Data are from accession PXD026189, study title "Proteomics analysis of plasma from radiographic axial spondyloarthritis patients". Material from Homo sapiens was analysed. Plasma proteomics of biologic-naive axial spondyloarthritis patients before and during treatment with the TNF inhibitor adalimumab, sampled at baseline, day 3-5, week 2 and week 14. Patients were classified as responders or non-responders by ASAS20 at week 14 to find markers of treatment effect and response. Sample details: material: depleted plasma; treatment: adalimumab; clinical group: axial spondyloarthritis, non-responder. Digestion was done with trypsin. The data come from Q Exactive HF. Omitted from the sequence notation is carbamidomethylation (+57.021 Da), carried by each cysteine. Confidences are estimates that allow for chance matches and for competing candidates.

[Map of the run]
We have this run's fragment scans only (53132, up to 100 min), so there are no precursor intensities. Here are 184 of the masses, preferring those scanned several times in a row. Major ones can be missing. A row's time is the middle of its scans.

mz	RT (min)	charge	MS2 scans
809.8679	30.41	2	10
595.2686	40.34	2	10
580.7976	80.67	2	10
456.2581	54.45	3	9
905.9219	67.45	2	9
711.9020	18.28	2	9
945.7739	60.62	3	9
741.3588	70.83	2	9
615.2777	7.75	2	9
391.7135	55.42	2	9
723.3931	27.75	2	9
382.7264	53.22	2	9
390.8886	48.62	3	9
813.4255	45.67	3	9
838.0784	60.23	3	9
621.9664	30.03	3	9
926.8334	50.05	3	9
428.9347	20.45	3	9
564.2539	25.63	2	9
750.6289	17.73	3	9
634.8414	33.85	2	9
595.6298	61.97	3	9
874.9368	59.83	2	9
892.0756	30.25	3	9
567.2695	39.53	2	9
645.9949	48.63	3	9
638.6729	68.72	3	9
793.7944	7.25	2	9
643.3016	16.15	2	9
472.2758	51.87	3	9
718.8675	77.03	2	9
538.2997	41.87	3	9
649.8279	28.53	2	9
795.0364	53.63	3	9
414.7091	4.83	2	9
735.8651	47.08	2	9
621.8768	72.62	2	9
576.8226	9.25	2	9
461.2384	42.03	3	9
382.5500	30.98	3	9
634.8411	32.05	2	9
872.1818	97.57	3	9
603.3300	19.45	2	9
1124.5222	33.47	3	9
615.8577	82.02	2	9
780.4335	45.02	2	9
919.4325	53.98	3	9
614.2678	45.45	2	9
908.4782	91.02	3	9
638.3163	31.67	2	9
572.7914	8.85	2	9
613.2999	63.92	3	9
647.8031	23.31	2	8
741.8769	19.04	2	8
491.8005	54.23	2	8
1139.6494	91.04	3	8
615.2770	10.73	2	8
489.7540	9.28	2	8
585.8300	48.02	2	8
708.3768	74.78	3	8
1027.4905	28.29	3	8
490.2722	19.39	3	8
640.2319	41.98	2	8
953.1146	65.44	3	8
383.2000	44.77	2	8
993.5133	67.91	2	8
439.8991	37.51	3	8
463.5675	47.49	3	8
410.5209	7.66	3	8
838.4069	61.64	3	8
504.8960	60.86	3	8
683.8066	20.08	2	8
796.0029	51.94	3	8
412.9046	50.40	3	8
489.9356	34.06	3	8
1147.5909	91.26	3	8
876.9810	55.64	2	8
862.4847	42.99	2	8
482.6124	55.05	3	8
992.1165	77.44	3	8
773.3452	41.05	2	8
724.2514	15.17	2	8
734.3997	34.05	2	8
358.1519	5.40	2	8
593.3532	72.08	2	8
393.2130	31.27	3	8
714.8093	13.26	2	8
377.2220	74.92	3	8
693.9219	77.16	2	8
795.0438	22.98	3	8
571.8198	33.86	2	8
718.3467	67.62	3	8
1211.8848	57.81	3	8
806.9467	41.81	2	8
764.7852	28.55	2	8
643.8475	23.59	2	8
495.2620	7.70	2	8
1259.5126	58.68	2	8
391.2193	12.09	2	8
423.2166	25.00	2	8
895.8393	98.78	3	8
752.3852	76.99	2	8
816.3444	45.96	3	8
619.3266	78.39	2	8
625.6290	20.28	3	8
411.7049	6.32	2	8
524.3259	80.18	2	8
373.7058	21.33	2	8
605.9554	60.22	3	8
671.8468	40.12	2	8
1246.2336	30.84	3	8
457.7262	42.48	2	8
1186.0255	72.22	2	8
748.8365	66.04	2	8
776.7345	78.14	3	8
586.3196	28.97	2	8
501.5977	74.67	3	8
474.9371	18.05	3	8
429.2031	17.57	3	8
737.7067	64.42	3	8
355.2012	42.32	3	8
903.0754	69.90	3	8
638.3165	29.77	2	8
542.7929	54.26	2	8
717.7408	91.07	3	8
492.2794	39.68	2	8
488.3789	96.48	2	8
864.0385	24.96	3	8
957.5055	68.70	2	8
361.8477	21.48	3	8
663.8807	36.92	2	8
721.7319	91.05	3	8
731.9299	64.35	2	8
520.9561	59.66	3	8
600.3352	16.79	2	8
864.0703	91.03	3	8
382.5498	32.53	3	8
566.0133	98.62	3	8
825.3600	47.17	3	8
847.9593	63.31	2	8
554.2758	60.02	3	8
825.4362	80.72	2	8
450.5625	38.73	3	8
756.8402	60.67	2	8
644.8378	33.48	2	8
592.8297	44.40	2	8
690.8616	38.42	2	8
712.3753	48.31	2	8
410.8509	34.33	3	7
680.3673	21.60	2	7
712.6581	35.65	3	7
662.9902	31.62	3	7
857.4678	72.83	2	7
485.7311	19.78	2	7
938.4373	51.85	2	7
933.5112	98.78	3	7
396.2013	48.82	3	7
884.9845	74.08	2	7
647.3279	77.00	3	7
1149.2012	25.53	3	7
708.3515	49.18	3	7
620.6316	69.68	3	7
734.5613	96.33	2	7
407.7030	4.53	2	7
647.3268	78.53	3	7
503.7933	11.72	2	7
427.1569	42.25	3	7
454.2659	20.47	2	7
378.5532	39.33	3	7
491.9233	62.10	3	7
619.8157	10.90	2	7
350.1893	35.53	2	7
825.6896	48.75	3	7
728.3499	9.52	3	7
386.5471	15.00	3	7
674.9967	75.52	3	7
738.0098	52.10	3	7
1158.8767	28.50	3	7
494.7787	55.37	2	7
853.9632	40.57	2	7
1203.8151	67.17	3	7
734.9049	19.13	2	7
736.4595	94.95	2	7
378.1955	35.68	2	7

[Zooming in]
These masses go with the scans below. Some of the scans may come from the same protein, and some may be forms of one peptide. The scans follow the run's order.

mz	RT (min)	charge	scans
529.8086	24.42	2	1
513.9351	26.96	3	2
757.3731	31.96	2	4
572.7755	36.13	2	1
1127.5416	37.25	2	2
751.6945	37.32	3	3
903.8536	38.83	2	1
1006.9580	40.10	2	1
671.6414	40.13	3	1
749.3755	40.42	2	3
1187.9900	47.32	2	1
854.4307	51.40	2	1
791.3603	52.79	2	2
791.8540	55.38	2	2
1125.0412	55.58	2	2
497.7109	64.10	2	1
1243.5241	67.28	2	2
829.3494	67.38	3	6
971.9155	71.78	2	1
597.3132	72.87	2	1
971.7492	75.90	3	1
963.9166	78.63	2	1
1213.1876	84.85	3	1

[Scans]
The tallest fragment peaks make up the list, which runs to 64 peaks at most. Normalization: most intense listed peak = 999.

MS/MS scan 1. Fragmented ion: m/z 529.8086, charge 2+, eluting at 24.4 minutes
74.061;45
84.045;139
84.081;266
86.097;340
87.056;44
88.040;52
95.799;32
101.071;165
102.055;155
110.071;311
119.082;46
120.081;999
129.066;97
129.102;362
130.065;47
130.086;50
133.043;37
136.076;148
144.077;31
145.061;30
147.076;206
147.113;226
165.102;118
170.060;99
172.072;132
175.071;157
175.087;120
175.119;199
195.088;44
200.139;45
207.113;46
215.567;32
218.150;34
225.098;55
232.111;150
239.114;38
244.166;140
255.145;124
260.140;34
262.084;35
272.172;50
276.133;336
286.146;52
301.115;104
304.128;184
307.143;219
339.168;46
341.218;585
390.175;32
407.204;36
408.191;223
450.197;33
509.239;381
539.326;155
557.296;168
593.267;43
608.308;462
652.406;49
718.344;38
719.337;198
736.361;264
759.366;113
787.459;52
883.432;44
Interpreted peaks: {"175.119": "y1", "272.172": "y2", "539.326": "y5", "652.406": "y6", "407.204": "b3", "787.459": "b7", "255.145": "y2-NH3", "390.175": "b3-NH3", "86.097": "Imm-L/I", "136.076": "Imm-Y"}
Sequences that fit:
- YSRLPVAPR (confidence 0.90)

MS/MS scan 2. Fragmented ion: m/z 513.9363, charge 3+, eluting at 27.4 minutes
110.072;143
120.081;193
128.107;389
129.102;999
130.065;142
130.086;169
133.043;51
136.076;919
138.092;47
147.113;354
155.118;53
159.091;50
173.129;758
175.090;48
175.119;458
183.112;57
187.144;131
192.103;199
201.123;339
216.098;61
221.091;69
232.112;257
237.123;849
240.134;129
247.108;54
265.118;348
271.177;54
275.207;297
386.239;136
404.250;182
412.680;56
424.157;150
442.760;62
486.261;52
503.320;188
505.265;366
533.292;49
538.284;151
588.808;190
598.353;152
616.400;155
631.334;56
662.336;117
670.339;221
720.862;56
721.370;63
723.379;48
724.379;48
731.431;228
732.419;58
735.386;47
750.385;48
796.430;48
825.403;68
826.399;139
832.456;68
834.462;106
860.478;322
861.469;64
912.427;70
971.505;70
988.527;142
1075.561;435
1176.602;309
Interpreted peaks: {"147.113": "y1", "275.207": "y2", "404.250": "y3", "503.320": "y4", "616.400": "y5", "731.431": "y6", "860.478": "y7", "988.527": "y8", "1075.561": "y9", "538.284": "y9^2", "1176.602": "y10", "588.808": "y10^2", "670.339": "y11^2", "720.862": "y12^2", "201.123": "b2", "129.102": "y1-H2O", "130.086": "y1-NH3", "386.239": "y3-H2O", "971.505": "y8-NH3", "486.261": "y8-NH3^2", "183.112": "b2-H2O", "173.129": "a2", "216.098": "SQ internal", "237.123": "TY-CO internal", "247.108": "TY-H2O internal", "265.118": "TY internal", "136.076": "Imm-Y", "721.370": "y12^2 iso1"}
Sequences that fit:
- VTYTSQEDLVEKK (confidence 0.99)

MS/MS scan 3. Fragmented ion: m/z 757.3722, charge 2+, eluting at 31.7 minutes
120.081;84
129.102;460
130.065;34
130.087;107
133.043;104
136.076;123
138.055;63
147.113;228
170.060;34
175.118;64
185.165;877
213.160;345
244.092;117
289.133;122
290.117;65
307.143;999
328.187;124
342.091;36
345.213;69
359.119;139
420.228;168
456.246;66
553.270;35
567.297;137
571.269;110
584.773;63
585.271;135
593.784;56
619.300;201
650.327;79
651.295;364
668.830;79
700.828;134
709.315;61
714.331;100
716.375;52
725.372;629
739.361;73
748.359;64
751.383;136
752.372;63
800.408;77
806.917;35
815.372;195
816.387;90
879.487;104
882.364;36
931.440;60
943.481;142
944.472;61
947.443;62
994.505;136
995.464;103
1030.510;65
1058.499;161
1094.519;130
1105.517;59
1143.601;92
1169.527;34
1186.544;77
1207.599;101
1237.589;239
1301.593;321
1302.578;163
Interpreted peaks: {"147.113": "y1", "307.143": "y2", "420.228": "y3", "567.297": "y4", "714.331": "y5", "815.372": "y6", "943.481": "y7", "1058.499": "y8", "1186.544": "y9", "593.784": "y9^2", "1301.593": "y10", "651.295": "y10^2", "700.828": "y11^2", "213.160": "b2", "328.187": "b3", "456.246": "b4", "571.269": "b5", "800.408": "b7", "947.443": "b8", "1094.519": "b9", "1207.599": "b10", "129.102": "y1-H2O", "130.087": "y1-NH3", "289.133": "y2-H2O", "290.117": "y2-NH3", "751.383": "y6-CH4SO", "994.505": "y8-CH4SO", "1169.527": "y9-NH3", "584.773": "y9-H2O^2", "585.271": "y9-NH3^2", "1237.589": "y10-CH4SO", "619.300": "y10-CH4SO^2", "668.830": "y11-CH4SO^2", "553.270": "b5-H2O", "1143.601": "b10-CH4SO", "185.165": "a2", "725.372": "p-CH4SO^2", "748.359": "p-H2O^2", "244.092": "DQ internal", "359.119": "DQD internal", "120.081": "Imm-F", "133.043": "Imm-C(cam)"}
Sequences that fit:
- LVDQDKTM[+15.9949]FICK (confidence 0.99)

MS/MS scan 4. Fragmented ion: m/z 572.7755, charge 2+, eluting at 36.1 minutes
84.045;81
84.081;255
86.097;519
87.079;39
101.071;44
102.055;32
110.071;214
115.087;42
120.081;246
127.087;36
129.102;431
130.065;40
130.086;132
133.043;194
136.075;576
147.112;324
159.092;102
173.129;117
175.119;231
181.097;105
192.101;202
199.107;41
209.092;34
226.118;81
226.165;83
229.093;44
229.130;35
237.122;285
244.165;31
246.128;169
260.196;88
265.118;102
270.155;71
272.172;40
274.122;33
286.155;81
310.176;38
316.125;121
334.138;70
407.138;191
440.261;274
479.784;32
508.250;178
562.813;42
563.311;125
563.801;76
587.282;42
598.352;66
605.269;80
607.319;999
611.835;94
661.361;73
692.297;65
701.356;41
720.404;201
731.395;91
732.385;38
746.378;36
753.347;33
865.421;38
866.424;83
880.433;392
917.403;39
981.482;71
Interpreted peaks: {"175.119": "y1", "607.319": "y5", "720.404": "y6", "880.433": "y7", "981.482": "y8", "265.118": "b2", "407.138": "b3-H2O", "237.122": "a2", "246.128": "CL-CO internal", "274.122": "CL internal", "334.138": "P[+15.9949]GY internal", "86.097": "Imm-L/I", "133.043": "Imm-C(cam)", "136.075": "Imm-Y"}
Sequences that fit:
- YTCLP[+15.9949]GYVR (confidence 0.70)

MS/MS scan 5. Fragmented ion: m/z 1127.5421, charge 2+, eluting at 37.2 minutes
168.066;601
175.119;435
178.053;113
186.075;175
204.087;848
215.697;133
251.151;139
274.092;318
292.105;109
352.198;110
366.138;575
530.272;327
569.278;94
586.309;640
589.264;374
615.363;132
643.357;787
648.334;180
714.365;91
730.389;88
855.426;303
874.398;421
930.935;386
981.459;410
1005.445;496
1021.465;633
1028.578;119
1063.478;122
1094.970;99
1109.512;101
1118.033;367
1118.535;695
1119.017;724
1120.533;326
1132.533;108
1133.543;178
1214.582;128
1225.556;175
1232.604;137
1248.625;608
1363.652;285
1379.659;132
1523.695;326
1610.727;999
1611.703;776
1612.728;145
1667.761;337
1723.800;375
Interpreted peaks: {"175.119": "y1", "586.309": "y4", "714.365": "y5", "874.398": "y6", "1021.465": "y7", "1120.533": "y8", "1248.625": "y9", "1363.652": "y10", "1523.695": "y11", "1610.727": "y12", "1723.800": "y13", "930.935": "y14^2", "981.459": "y15^2", "530.272": "b4", "643.357": "b5", "730.389": "b6", "1005.445": "b8", "1133.543": "b9", "1232.604": "b10", "1379.659": "b11", "1667.761": "b13", "569.278": "y4-NH3", "1214.582": "b10-H2O", "615.363": "a5", "1118.033": "p-H2O^2", "1118.535": "p-NH3^2", "251.151": "HL internal", "352.198": "THL internal"}
Sequences that fit:
- KYTHLSCDKVFCQPWQR isolated at M+1 (confidence 0.99)

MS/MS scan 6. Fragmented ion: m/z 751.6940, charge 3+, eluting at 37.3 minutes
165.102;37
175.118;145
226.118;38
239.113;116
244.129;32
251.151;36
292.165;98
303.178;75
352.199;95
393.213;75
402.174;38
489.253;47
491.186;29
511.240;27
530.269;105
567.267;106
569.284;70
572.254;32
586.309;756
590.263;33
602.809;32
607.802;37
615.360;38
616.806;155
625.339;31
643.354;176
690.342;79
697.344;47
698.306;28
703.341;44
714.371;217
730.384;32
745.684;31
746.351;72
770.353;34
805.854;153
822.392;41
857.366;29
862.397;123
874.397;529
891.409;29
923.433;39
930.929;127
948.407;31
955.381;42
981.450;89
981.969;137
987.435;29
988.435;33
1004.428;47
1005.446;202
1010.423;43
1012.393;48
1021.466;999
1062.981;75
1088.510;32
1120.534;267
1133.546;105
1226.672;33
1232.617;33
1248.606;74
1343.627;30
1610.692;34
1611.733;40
Interpreted peaks: {"175.118": "y1", "303.178": "y2", "489.253": "y3", "586.309": "y4", "714.371": "y5", "874.397": "y6", "1021.466": "y7", "511.240": "y7^2", "1120.534": "y8", "1248.606": "y9", "1610.692": "y12", "805.854": "y12^2", "862.397": "y13^2", "930.929": "y14^2", "981.450": "y15^2", "1062.981": "y16^2", "292.165": "b2", "393.213": "b3", "530.269": "b4", "643.354": "b5", "730.384": "b6", "1005.446": "b8", "1133.546": "b9", "567.267": "b9^2", "1232.617": "b10", "616.806": "b10^2", "690.342": "b11^2", "770.353": "b12^2", "569.284": "y4-NH3", "697.344": "y5-NH3", "857.366": "y6-NH3", "1004.428": "y7-NH3", "625.339": "b5-H2O", "987.435": "b8-H2O", "988.435": "b8-NH3", "607.802": "b10-H2O^2", "615.360": "a5", "745.684": "p-H2O^3", "226.118": "QP internal", "239.113": "TH internal", "244.129": "DK internal", "251.151": "HL internal", "352.199": "THL internal", "402.174": "YTH internal", "491.186": "SCDK internal"}
Sequences that fit:
- KYTHLSCDKVFCQPWQR (confidence 0.99)

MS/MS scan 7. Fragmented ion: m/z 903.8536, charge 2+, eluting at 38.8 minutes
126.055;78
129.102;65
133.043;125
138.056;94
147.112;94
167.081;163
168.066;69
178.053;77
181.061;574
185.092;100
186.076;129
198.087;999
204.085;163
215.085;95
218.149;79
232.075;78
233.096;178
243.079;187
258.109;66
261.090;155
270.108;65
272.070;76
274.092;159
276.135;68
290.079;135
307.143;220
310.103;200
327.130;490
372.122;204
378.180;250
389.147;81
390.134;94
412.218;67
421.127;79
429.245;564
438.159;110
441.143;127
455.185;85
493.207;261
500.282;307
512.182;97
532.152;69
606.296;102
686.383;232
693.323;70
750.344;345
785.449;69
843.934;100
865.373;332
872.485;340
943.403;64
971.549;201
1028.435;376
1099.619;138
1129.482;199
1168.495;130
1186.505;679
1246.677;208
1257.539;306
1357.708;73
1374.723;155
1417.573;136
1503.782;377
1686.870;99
Interpreted peaks: {"147.112": "y1", "307.143": "y2", "378.180": "y3", "493.207": "y4", "606.296": "y5", "693.323": "y6", "750.344": "y7", "865.373": "y8", "1028.435": "y9", "1129.482": "y10", "1186.505": "y11", "1257.539": "y12", "1417.573": "y13", "261.090": "b2", "390.134": "b3", "129.102": "y1-H2O", "1168.495": "y11-H2O", "243.079": "b2-H2O", "372.122": "b3-H2O", "532.152": "b4-H2O", "233.096": "a2", "133.043": "Imm-C(cam)"}
Sequences that fit:
- EMECAGTYDGSIDACK (confidence 0.99)

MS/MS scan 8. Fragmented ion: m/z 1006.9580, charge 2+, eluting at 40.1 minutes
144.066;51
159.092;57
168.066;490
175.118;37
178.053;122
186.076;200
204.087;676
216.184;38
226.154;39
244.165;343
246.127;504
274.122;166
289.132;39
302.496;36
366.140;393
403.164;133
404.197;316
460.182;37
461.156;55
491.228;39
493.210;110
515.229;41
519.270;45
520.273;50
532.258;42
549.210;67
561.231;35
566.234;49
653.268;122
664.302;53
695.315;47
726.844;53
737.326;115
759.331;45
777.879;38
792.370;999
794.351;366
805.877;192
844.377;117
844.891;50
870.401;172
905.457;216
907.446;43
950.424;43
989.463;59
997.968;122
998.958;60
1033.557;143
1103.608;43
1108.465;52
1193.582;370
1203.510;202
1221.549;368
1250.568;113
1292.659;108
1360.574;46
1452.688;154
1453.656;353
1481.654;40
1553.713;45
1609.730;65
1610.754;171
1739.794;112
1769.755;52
Interpreted peaks: {"244.165": "y2", "404.197": "y3", "532.258": "y4", "695.315": "y5", "792.370": "y6", "905.457": "y7", "1033.557": "y8", "1193.582": "y9", "1292.659": "y10", "1452.688": "y11", "726.844": "y11^2", "1553.713": "y12", "1610.754": "y13", "805.877": "y13^2", "1739.794": "y14", "870.401": "y14^2", "274.122": "b2", "403.164": "b3", "460.182": "b4", "561.231": "b5", "1108.465": "b9", "1221.549": "b10", "1481.654": "b12", "1609.730": "b13", "1769.755": "b14", "226.154": "y2-H2O", "515.229": "y4-NH3", "246.127": "a2", "997.968": "p-H2O^2", "289.132": "CK internal", "549.210": "PYQC internal"}
Sequences that fit:
- CIEGTCVCKLPYQCPK (confidence 0.99)

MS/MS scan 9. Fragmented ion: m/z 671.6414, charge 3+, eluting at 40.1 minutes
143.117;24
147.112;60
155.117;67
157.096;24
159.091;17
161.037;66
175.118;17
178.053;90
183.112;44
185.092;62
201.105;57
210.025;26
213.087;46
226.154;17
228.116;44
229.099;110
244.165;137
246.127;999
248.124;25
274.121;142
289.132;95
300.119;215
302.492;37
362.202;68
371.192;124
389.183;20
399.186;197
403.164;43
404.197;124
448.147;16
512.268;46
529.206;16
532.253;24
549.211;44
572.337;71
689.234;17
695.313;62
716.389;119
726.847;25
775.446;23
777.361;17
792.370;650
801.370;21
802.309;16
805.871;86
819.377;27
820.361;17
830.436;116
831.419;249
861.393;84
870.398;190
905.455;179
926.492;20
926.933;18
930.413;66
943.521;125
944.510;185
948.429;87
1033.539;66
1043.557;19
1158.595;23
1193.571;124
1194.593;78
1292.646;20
The same neutral mass as scan 8, at another charge and at about the same time. The peaks in common include that scan's y6, y7, y8, y9, y10, y11^2, y13^2 and y14^2.
Interpreted peaks: {"147.112": "y1", "244.165": "y2", "404.197": "y3", "532.253": "y4", "695.313": "y5", "792.370": "y6", "905.455": "y7", "1033.539": "y8", "1193.571": "y9", "1292.646": "y10", "726.847": "y11^2", "777.361": "y12^2", "805.871": "y13^2", "870.398": "y14^2", "926.933": "y15^2", "274.121": "b2", "403.164": "b3", "226.154": "y2-H2O", "861.393": "y14-H2O^2", "802.309": "b7-H2O", "246.127": "a2", "289.132": "CK internal", "389.183": "PYQ internal", "448.147": "EGTC internal", "549.211": "PYQC internal"}
Sequences that fit:
- CIEGTCVCKLPYQCPK (confidence 0.99)

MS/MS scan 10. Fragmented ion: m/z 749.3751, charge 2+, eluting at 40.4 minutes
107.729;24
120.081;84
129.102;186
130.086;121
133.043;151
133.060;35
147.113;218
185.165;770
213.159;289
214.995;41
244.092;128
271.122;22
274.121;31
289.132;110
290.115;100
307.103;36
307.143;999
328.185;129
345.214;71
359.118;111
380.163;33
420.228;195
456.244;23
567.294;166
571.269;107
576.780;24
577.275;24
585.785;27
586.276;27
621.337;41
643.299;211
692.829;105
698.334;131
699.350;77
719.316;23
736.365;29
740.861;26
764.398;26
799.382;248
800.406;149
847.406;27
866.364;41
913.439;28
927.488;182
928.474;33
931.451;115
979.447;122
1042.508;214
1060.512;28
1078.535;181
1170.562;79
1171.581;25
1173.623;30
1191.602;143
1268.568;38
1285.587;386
Relative to scan 3, this peptide measures about 15.99 Da lighter. Shared peaks include that scan's b3, b4, b5, b7, y1, y2, y3 and y4. Shifted by that mass: scan 3's b8 to 931.451, b9 to 1078.535, b10 to 1191.602, y5 to 698.334, y6 to 799.382.
Interpreted peaks: {"147.113": "y1", "307.143": "y2", "420.228": "y3", "567.294": "y4", "698.334": "y5", "799.382": "y6", "927.488": "y7", "1042.508": "y8", "1170.562": "y9", "585.785": "y9^2", "1285.587": "y10", "643.299": "y10^2", "692.829": "y11^2", "213.159": "b2", "328.185": "b3", "456.244": "b4", "571.269": "b5", "800.406": "b7", "931.451": "b8", "1078.535": "b9", "1191.602": "b10", "129.102": "y1-H2O", "130.086": "y1-NH3", "289.132": "y2-H2O", "290.115": "y2-NH3", "576.780": "y9-H2O^2", "577.275": "y9-NH3^2", "1268.568": "y10-NH3", "913.439": "b8-H2O", "1060.512": "b9-H2O", "185.165": "a2", "740.861": "p-NH3^2", "244.092": "DQ internal", "274.121": "IC internal", "359.118": "DQD internal", "380.163": "TMF internal", "120.081": "Imm-F", "133.043": "Imm-C(cam)"}
Sequences that fit:
- LVDQDKTMFICK (confidence 0.99)

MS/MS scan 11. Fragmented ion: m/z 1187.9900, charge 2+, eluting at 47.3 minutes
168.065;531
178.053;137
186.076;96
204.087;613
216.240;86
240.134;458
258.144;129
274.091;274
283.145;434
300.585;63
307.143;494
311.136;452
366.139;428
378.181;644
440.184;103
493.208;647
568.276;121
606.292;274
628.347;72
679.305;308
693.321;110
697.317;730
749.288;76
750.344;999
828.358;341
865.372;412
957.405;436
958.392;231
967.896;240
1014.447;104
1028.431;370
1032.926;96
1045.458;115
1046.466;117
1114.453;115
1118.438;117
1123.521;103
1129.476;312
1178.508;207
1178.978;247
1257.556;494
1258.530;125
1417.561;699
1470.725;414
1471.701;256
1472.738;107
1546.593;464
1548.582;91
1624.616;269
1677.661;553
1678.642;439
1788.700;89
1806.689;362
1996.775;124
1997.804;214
Interpreted peaks: {"307.143": "y2", "378.181": "y3", "493.208": "y4", "606.292": "y5", "693.321": "y6", "750.344": "y7", "865.372": "y8", "1028.431": "y9", "1129.476": "y10", "1257.556": "y12", "1417.561": "y13", "1546.593": "y14", "1677.661": "y15", "1806.689": "y16", "967.896": "y17^2", "311.136": "b2", "440.184": "b3", "568.276": "b4", "697.317": "b5", "828.358": "b6", "957.405": "b7", "1624.616": "b13", "1996.775": "b17", "1114.453": "b19^2", "1788.700": "y16-H2O", "679.305": "b5-H2O", "283.145": "a2", "1178.978": "p-NH3^2", "240.134": "EK-H2O internal", "258.144": "EK internal"}
Sequences that fit:
- FYEKEMECAGTYDGSIDACK isolated at M+1 (confidence 0.99)

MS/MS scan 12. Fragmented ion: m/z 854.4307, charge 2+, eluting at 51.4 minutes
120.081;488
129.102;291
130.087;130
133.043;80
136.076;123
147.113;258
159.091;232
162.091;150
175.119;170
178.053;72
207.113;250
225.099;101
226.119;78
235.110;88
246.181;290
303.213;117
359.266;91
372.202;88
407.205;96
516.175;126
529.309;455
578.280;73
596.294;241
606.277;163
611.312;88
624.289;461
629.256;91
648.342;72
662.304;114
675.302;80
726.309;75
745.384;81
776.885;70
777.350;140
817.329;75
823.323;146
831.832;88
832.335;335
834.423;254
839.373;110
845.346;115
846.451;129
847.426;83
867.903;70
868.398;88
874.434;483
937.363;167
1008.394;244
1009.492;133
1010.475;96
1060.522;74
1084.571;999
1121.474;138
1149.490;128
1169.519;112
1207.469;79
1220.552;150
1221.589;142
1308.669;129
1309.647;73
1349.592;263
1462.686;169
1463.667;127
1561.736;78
Interpreted peaks: {"147.113": "y1", "246.181": "y2", "359.266": "y3", "648.342": "y5", "874.434": "y7", "1084.571": "y9", "611.312": "y10^2", "1308.669": "y11", "624.289": "b6", "834.423": "b8", "1060.522": "b10", "1220.552": "b11", "1349.592": "b12", "675.302": "b12^2", "1462.686": "b13", "1561.736": "b14", "130.087": "y1-NH3", "606.277": "b6-H2O", "129.102": "a2", "596.294": "a6", "225.099": "SH internal", "516.175": "PQ[+0.9840]CE internal", "629.256": "PQ[+0.9840]CEI internal", "726.309": "PLPQ[+0.9840]CE internal", "133.043": "Imm-C(cam)", "159.091": "Imm-W"}
Sequences that fit:
- GVGWSHPLPQ[+0.9840]CEIVK (confidence 0.98)

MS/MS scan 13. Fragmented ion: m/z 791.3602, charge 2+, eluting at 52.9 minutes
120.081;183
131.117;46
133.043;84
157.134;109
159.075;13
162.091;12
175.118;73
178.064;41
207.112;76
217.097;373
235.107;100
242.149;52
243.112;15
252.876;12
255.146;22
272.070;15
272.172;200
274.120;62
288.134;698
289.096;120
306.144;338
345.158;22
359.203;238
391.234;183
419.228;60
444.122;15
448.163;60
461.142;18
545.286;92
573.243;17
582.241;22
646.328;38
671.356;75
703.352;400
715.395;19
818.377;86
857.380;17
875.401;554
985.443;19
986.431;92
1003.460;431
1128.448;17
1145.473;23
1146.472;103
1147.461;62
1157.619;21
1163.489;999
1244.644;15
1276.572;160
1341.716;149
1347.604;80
Interpreted peaks: {"175.118": "y1", "272.172": "y2", "359.203": "y3", "545.286": "y4", "646.328": "y5", "703.352": "y6", "818.377": "y7", "875.401": "y8", "1003.460": "y9", "1163.489": "y10", "582.241": "y10^2", "1276.572": "y11", "1347.604": "y12", "235.107": "b2", "306.144": "b3", "419.228": "b4", "255.146": "y2-NH3", "857.380": "y8-H2O", "985.443": "y9-H2O", "986.431": "y9-NH3", "1145.473": "y10-H2O", "1146.472": "y10-NH3", "573.243": "y10-H2O^2", "217.097": "b2-H2O", "288.134": "b3-H2O", "207.112": "a2", "391.234": "a4", "159.075": "SA internal", "274.120": "IC internal", "289.096": "CQ internal", "345.158": "AIC internal", "461.142": "CQGD internal", "120.081": "Imm-F", "133.043": "Imm-C(cam)"}
Sequences that fit:
- FSAICQGDGTWSPR (confidence 0.99)

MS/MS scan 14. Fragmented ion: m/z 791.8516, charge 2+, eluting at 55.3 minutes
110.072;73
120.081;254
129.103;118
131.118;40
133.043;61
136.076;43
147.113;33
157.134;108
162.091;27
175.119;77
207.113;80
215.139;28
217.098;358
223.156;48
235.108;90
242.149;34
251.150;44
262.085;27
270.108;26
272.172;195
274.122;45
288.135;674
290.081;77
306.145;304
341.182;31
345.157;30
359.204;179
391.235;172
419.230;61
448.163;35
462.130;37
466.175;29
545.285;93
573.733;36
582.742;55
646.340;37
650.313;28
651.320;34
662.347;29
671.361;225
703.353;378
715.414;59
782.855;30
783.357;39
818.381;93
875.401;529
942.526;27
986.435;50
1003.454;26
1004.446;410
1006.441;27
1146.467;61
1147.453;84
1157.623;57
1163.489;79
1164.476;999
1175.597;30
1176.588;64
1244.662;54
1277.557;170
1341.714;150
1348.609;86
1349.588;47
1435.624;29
Relative to scan 13, this peptide measures about 0.98 Da heavier. Recurring here: scan 13's b4, y1, y2, y3, y4, y6, y7 and y8. Shifted by that mass, divided by the ion's charge: that scan's y9 to 1004.446, y10 to 1164.476, y10^2 to 582.742, y11 to 1277.557, y12 to 1348.609.
Interpreted peaks: {"175.119": "y1", "272.172": "y2", "359.204": "y3", "545.285": "y4", "703.353": "y6", "818.381": "y7", "875.401": "y8", "1004.446": "y9", "1164.476": "y10", "582.742": "y10^2", "1277.557": "y11", "1348.609": "y12", "1435.624": "y13", "235.108": "b2", "306.145": "b3", "419.230": "b4", "986.435": "y9-H2O", "1146.467": "y10-H2O", "1147.453": "y10-NH3", "573.733": "y10-H2O^2", "217.098": "b2-H2O", "288.135": "b3-H2O", "207.113": "a2", "391.235": "a4", "262.085": "CQ[+0.9840]-CO internal", "274.122": "IC internal", "290.081": "CQ[+0.9840] internal", "345.157": "AIC internal", "462.130": "CQ[+0.9840]GD internal", "120.081": "Imm-F", "133.043": "Imm-C(cam)"}
Sequences that fit:
- FSAICQ[+0.9840]GDGTWSPR (confidence 0.99)

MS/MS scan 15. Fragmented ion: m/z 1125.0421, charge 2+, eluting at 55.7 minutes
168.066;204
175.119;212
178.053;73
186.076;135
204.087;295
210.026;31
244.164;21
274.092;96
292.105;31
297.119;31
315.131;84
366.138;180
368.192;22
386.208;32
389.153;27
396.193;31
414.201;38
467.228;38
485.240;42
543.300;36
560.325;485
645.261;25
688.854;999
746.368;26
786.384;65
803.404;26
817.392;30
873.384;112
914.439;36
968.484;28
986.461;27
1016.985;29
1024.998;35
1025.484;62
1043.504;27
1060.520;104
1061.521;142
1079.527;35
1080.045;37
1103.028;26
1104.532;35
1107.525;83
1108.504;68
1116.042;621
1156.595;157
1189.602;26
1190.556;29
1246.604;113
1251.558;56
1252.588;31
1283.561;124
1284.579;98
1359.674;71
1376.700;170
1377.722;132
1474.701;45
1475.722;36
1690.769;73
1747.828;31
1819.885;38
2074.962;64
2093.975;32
Interpreted peaks: {"175.119": "y1", "560.325": "y4", "803.404": "y7", "1376.700": "y12", "688.854": "y12^2", "746.368": "y13^2", "1024.998": "y18^2", "1060.520": "y19^2", "315.131": "b3", "414.201": "b4", "485.240": "b5", "645.261": "b6", "873.384": "b8", "986.461": "b9", "1190.556": "b11", "2074.962": "b19", "543.300": "y4-NH3", "786.384": "y7-NH3", "914.439": "y8-NH3", "1246.604": "y11-NH3", "1359.674": "y12-NH3", "1474.701": "y13-NH3", "1747.828": "y15-NH3", "297.119": "b3-H2O", "396.193": "b4-H2O", "467.228": "b5-H2O", "1025.484": "b10-H2O", "1116.042": "p-H2O^2"}
Sequences that fit:
- EANVACLDLGFQQGADTQRR (confidence 0.99)

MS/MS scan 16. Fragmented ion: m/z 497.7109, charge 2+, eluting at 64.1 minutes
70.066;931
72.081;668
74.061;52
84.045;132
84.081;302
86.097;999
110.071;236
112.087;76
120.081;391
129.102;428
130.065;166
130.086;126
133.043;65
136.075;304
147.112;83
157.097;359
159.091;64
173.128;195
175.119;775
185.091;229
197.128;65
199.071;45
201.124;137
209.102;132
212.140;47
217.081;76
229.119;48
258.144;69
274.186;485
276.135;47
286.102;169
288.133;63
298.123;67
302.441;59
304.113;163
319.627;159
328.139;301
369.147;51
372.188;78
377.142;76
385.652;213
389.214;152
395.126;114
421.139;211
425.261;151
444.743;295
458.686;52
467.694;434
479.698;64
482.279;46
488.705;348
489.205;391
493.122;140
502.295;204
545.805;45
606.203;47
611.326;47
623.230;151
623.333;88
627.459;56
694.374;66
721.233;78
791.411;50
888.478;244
Interpreted peaks: {"175.119": "y1", "274.186": "y2", "389.214": "y3", "217.081": "b2", "606.203": "b5", "721.233": "b6", "372.188": "y3-NH3", "199.071": "b2-H2O", "488.705": "p-H2O^2", "72.081": "Imm-V", "84.045": "Imm-E-H2O", "112.087": "Imm-R-NH3", "489.205": "p-H2O^2 iso1"}
Sequences that fit:
- SQ[+0.9840]MEEDVR (confidence 0.95)

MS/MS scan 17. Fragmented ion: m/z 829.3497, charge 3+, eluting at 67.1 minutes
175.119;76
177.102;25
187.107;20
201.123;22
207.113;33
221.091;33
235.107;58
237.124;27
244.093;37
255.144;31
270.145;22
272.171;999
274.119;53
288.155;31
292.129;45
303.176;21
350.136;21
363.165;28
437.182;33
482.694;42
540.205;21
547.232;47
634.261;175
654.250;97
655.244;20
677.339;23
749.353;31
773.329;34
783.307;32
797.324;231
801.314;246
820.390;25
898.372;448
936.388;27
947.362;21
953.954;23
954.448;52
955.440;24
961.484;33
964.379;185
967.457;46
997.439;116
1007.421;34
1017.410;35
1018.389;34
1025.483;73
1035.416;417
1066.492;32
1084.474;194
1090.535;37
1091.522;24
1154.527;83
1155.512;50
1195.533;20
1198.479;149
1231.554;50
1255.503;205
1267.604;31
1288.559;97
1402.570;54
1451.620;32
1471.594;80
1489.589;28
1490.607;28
Interpreted peaks: {"175.119": "y1", "272.171": "y2", "547.232": "y4", "274.119": "y4^2", "634.261": "y5", "797.324": "y6", "898.372": "y7", "997.439": "y8", "1084.474": "y9", "1288.559": "y11", "1451.620": "y12", "540.205": "b5", "654.250": "b6", "801.314": "b7", "964.379": "b8", "482.694": "b8^2", "1035.416": "b9", "1198.479": "b10", "1255.503": "b11", "1402.570": "b12", "1489.589": "b13", "255.144": "y2-NH3", "783.307": "b7-H2O", "1017.410": "b9-H2O", "1018.389": "b9-NH3", "1471.594": "b13-H2O", "936.388": "a8", "1007.421": "a9", "187.107": "SV internal", "201.123": "VT internal", "207.113": "YA-CO internal", "221.091": "YG internal", "235.107": "YA internal", "244.093": "EN internal", "270.145": "SVT-H2O internal", "288.155": "SVT internal", "292.129": "AYG internal"}
Sequences that fit:
- HSGEENFYAYGFSVTYSCDPR (confidence 0.99)

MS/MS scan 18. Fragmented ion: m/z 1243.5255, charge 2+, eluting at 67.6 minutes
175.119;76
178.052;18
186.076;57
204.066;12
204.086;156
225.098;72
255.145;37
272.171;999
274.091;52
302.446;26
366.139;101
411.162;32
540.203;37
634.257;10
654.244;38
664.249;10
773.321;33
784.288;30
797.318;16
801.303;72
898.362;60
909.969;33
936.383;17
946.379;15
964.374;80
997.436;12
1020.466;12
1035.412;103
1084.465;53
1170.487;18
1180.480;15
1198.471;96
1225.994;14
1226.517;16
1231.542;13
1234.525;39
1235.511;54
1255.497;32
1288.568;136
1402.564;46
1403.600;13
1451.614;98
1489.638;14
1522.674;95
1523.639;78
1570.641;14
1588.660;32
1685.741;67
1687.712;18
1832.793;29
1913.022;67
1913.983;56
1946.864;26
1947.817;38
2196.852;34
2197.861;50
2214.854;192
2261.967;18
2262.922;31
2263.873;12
The same neutral mass as scan 17, at another charge and at about the same time. Shared peaks include scan 17's y2, y5, y6, y7, y8, y9, y11 and y12.
Interpreted peaks: {"175.119": "y1", "272.171": "y2", "634.257": "y5", "797.318": "y6", "898.362": "y7", "997.436": "y8", "1084.465": "y9", "1231.542": "y10", "1288.568": "y11", "1451.614": "y12", "1522.674": "y13", "1685.741": "y14", "1832.793": "y15", "1946.864": "y16", "2261.967": "y19", "225.098": "b2", "411.162": "b4", "540.203": "b5", "654.244": "b6", "801.303": "b7", "964.374": "b8", "1035.412": "b9", "1198.471": "b10", "1255.497": "b11", "1402.564": "b12", "1588.660": "b14", "2214.854": "b19", "255.145": "y2-NH3", "784.288": "b7-NH3", "946.379": "b8-H2O", "1180.480": "b10-H2O", "1570.641": "b14-H2O", "2196.852": "b19-H2O", "2197.861": "b19-NH3", "773.321": "a7", "936.383": "a8", "1170.487": "a10", "1234.525": "p-H2O^2"}
Sequences that fit:
- HSGEENFYAYGFSVTYSCDPR (confidence 0.99)

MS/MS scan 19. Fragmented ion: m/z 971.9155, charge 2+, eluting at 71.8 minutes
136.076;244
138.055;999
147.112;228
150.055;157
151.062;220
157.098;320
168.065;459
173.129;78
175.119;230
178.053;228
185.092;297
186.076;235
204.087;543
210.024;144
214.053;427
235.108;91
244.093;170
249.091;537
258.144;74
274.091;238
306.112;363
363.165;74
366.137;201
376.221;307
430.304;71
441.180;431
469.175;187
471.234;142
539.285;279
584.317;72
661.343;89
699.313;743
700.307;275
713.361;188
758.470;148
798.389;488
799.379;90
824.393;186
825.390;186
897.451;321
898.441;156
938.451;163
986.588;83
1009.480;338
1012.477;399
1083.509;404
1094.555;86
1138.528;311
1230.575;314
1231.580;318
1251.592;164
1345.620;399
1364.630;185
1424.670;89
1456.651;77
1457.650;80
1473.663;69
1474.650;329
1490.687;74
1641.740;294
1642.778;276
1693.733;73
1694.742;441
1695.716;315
Interpreted peaks: {"147.112": "y1", "376.221": "y3", "539.285": "y4", "699.313": "y5", "798.389": "y6", "897.451": "y7", "1012.477": "y8", "1083.509": "y9", "1230.575": "y10", "1345.620": "y11", "1474.650": "y12", "1694.742": "y14", "249.091": "b2", "306.112": "b3", "469.175": "b4", "258.144": "y2-NH3", "1456.651": "y12-H2O", "185.092": "b2-CH4SO", "441.180": "a4", "136.076": "Imm-Y", "1231.580": "y10 iso1", "1457.650": "y12-H2O iso1"}
Sequences that fit:
- TM[+15.9949]GYQ[+0.9840]DFADVVCYTQK (confidence 0.98)

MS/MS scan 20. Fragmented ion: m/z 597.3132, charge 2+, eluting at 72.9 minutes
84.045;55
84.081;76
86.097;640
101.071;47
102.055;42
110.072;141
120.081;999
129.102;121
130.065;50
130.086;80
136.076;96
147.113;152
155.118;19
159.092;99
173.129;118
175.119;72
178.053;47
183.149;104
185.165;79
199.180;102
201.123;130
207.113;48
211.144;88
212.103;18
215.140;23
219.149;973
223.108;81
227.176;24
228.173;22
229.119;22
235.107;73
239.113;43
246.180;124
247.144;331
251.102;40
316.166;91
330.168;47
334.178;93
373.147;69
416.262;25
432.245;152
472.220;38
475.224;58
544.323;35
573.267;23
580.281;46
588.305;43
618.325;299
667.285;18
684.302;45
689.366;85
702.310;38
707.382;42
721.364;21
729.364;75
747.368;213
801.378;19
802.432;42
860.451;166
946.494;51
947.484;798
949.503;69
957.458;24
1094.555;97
Interpreted peaks: {"147.113": "y1", "246.180": "y2", "432.245": "y4", "618.325": "y5", "747.368": "y6", "860.451": "y7", "947.484": "y8", "1094.555": "y9", "247.144": "b2", "334.178": "b3", "129.102": "y1-H2O", "130.086": "y1-NH3", "228.173": "y2-H2O", "729.364": "y6-H2O", "316.166": "b3-H2O", "219.149": "a2", "588.305": "p-H2O^2", "173.129": "SL-CO internal", "201.123": "SL internal", "207.113": "FS-CO internal", "229.119": "EV internal", "235.107": "FS internal", "330.168": "SLQ[+0.9840] internal", "472.220": "WGEV internal", "84.045": "Imm-E-H2O", "84.081": "Imm-K-NH3", "86.097": "Imm-L/I", "102.055": "Imm-E", "120.081": "Imm-F", "159.092": "Imm-W"}
Sequences that fit:
- VFSLQ[+0.9840]WGEVK (confidence 0.99)

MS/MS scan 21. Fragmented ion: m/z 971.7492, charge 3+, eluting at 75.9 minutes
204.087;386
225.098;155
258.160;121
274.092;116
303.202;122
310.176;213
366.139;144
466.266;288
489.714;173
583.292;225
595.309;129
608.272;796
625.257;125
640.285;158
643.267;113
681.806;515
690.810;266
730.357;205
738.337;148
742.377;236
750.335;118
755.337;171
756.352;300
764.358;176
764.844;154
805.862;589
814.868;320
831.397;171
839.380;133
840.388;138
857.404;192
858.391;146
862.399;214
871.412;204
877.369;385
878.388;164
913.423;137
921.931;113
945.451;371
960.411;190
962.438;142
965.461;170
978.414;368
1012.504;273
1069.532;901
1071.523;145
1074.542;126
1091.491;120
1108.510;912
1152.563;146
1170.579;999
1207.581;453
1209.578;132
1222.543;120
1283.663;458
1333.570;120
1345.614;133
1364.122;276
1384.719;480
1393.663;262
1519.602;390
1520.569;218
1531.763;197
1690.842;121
Interpreted peaks: {"310.176": "y2", "583.292": "y4", "730.357": "y5", "831.397": "y6", "945.451": "y7", "1108.510": "y8", "1207.581": "y9", "1393.663": "y10", "225.098": "b2", "643.267": "b6", "756.352": "b7", "857.404": "b8", "1520.569": "b14", "1091.491": "y8-NH3", "625.257": "b6-H2O", "738.337": "b7-H2O", "839.380": "b8-H2O", "840.388": "b8-H2O iso1"}
Sequences that fit:
- SHSTQ[+0.9840]TLTCN[+0.9840]SDGEWVYNTFCIYK (confidence 0.75)
- SHSTQ[+0.9840]TLTCNSDGEWVYNTFCIYK isolated at M+1 (confidence 0.20)

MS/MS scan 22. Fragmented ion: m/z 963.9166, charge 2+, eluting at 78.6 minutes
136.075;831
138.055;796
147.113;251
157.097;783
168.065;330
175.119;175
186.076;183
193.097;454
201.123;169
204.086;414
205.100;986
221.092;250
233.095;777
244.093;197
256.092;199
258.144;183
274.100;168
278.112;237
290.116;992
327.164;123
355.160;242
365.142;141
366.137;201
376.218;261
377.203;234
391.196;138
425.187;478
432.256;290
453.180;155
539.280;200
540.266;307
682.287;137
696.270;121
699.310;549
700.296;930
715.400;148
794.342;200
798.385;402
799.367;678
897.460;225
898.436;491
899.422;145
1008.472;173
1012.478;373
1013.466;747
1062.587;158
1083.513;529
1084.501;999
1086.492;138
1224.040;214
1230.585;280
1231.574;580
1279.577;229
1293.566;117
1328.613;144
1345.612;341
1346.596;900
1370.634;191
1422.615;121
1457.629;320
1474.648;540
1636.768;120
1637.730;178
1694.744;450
Relative to scan 19, the neutral mass is about 16.00 Da lighter. Recurring here: scan 19's y1, y12 and y14. Moved by the same mass: scan 19's b2 to 233.095, b3 to 290.116, b4 to 453.180.
Interpreted peaks: {"147.113": "y1", "377.203": "y3", "540.266": "y4", "700.296": "y5", "799.367": "y6", "898.436": "y7", "1013.466": "y8", "1084.501": "y9", "1231.574": "y10", "1346.596": "y11", "1474.648": "y12", "1637.730": "y13", "1694.744": "y14", "233.095": "b2", "290.116": "b3", "453.180": "b4", "696.270": "b6", "258.144": "y2-H2O", "682.287": "y5-H2O", "1457.629": "y12-NH3", "205.100": "a2", "425.187": "a4", "193.097": "GY-CO internal", "221.092": "GY internal", "244.093": "QD internal", "136.075": "Imm-Y"}
Sequences that fit:
- TMGYQDFADVVCYTQ[+0.9840]K (confidence 0.90)

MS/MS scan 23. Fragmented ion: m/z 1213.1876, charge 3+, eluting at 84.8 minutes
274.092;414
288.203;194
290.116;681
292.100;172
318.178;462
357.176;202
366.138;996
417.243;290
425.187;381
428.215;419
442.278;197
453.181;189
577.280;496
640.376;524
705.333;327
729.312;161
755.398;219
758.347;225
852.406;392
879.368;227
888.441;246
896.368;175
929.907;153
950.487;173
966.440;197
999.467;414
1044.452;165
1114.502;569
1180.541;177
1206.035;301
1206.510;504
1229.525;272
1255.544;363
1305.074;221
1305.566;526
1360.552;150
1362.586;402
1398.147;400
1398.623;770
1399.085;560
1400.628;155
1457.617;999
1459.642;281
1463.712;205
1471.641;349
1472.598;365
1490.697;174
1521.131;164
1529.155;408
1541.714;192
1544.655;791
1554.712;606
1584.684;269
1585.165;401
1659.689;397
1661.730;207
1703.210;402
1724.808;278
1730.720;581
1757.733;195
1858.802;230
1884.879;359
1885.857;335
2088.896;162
Interpreted peaks: {"318.178": "y3", "417.243": "y4", "577.280": "y5", "705.333": "y6", "852.406": "y7", "999.467": "y8", "1114.502": "y9", "1229.525": "y10", "1360.552": "y11", "1457.617": "y12", "729.312": "y12^2", "1544.655": "y13", "1659.689": "y14", "1730.720": "y15", "1858.802": "y16", "929.907": "y16^2", "1044.452": "y18^2", "1255.544": "y21^2", "1305.074": "y22^2", "1362.586": "y23^2", "1471.641": "y25^2", "1529.155": "y26^2", "1703.210": "y29^2", "290.116": "b3", "453.181": "b4", "1584.684": "y27-NH3^2", "896.368": "b8-H2O", "425.187": "a4", "1305.566": "y22^2 iso1"}
Sequences that fit:
- TMGYQDFADVVCYTQKADSPMDDFFQCVNGK (confidence 0.99)

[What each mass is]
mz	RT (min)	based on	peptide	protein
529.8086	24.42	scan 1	YSRLPVAPR	C1RL
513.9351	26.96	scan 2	VTYTSQEDLVEKK	CFI
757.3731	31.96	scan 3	LVDQDKTM[+15.9949]FICK	CFI
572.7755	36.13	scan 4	YTCLP[+15.9949]GYVR (uncertain)	C4BPA, if the peptide is right
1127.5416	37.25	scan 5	KYTHLSCDKVFCQPWQR isolated at M+1	CFI
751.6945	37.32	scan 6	KYTHLSCDKVFCQPWQR	CFI
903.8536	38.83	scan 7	EMECAGTYDGSIDACK	CFI
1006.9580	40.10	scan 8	CIEGTCVCKLPYQCPK	CFI
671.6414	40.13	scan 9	CIEGTCVCKLPYQCPK	CFI
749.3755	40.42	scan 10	LVDQDKTMFICK	CFI
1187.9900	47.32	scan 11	FYEKEMECAGTYDGSIDACK isolated at M+1	CFI
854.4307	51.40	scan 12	GVGWSHPLPQ[+0.9840]CEIVK	C4BPA
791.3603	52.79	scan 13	FSAICQGDGTWSPR	C4BPA
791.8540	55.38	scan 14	FSAICQ[+0.9840]GDGTWSPR	C4BPA
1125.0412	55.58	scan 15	EANVACLDLGFQQGADTQRR	CFI
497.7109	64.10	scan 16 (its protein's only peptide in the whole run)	SQ[+0.9840]MEEDVR	LAMB3 (rests on one peptide)
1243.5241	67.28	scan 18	HSGEENFYAYGFSVTYSCDPR	C4BPA
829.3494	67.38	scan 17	HSGEENFYAYGFSVTYSCDPR	C4BPA
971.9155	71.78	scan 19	TM[+15.9949]GYQ[+0.9840]DFADVVCYTQK	CFI
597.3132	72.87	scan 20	VFSLQ[+0.9840]WGEVK	CFI
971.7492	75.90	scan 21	SHSTQ[+0.9840]TLTCN[+0.9840]SDGEWVYNTFCIYK (uncertain)	C4BPA
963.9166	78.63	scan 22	TMGYQDFADVVCYTQ[+0.9840]K	CFI
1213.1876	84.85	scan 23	TMGYQDFADVVCYTQKADSPMDDFFQCVNGK	CFI

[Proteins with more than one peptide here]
- Scans 2, 3, 5, 6, 7, 8, 9, 10, 11, 15, 19, 20, 22 and 23: 10 peptides of Complement factor I (CFI, P05156). These scans cover residues 20-32, 37-69, 131-142, 149-168, 203-233, 481-490 and 503-522 of its 583 residues.
- Scans 12, 13, 14, 17, 18 and 21: 4 peptides of C4b-binding protein alpha chain (C4BPA, P04003). These scans cover residues 88-111, 160-174, 186-206 and 405-418 of its 597 residues. Scan 4 may belong here too.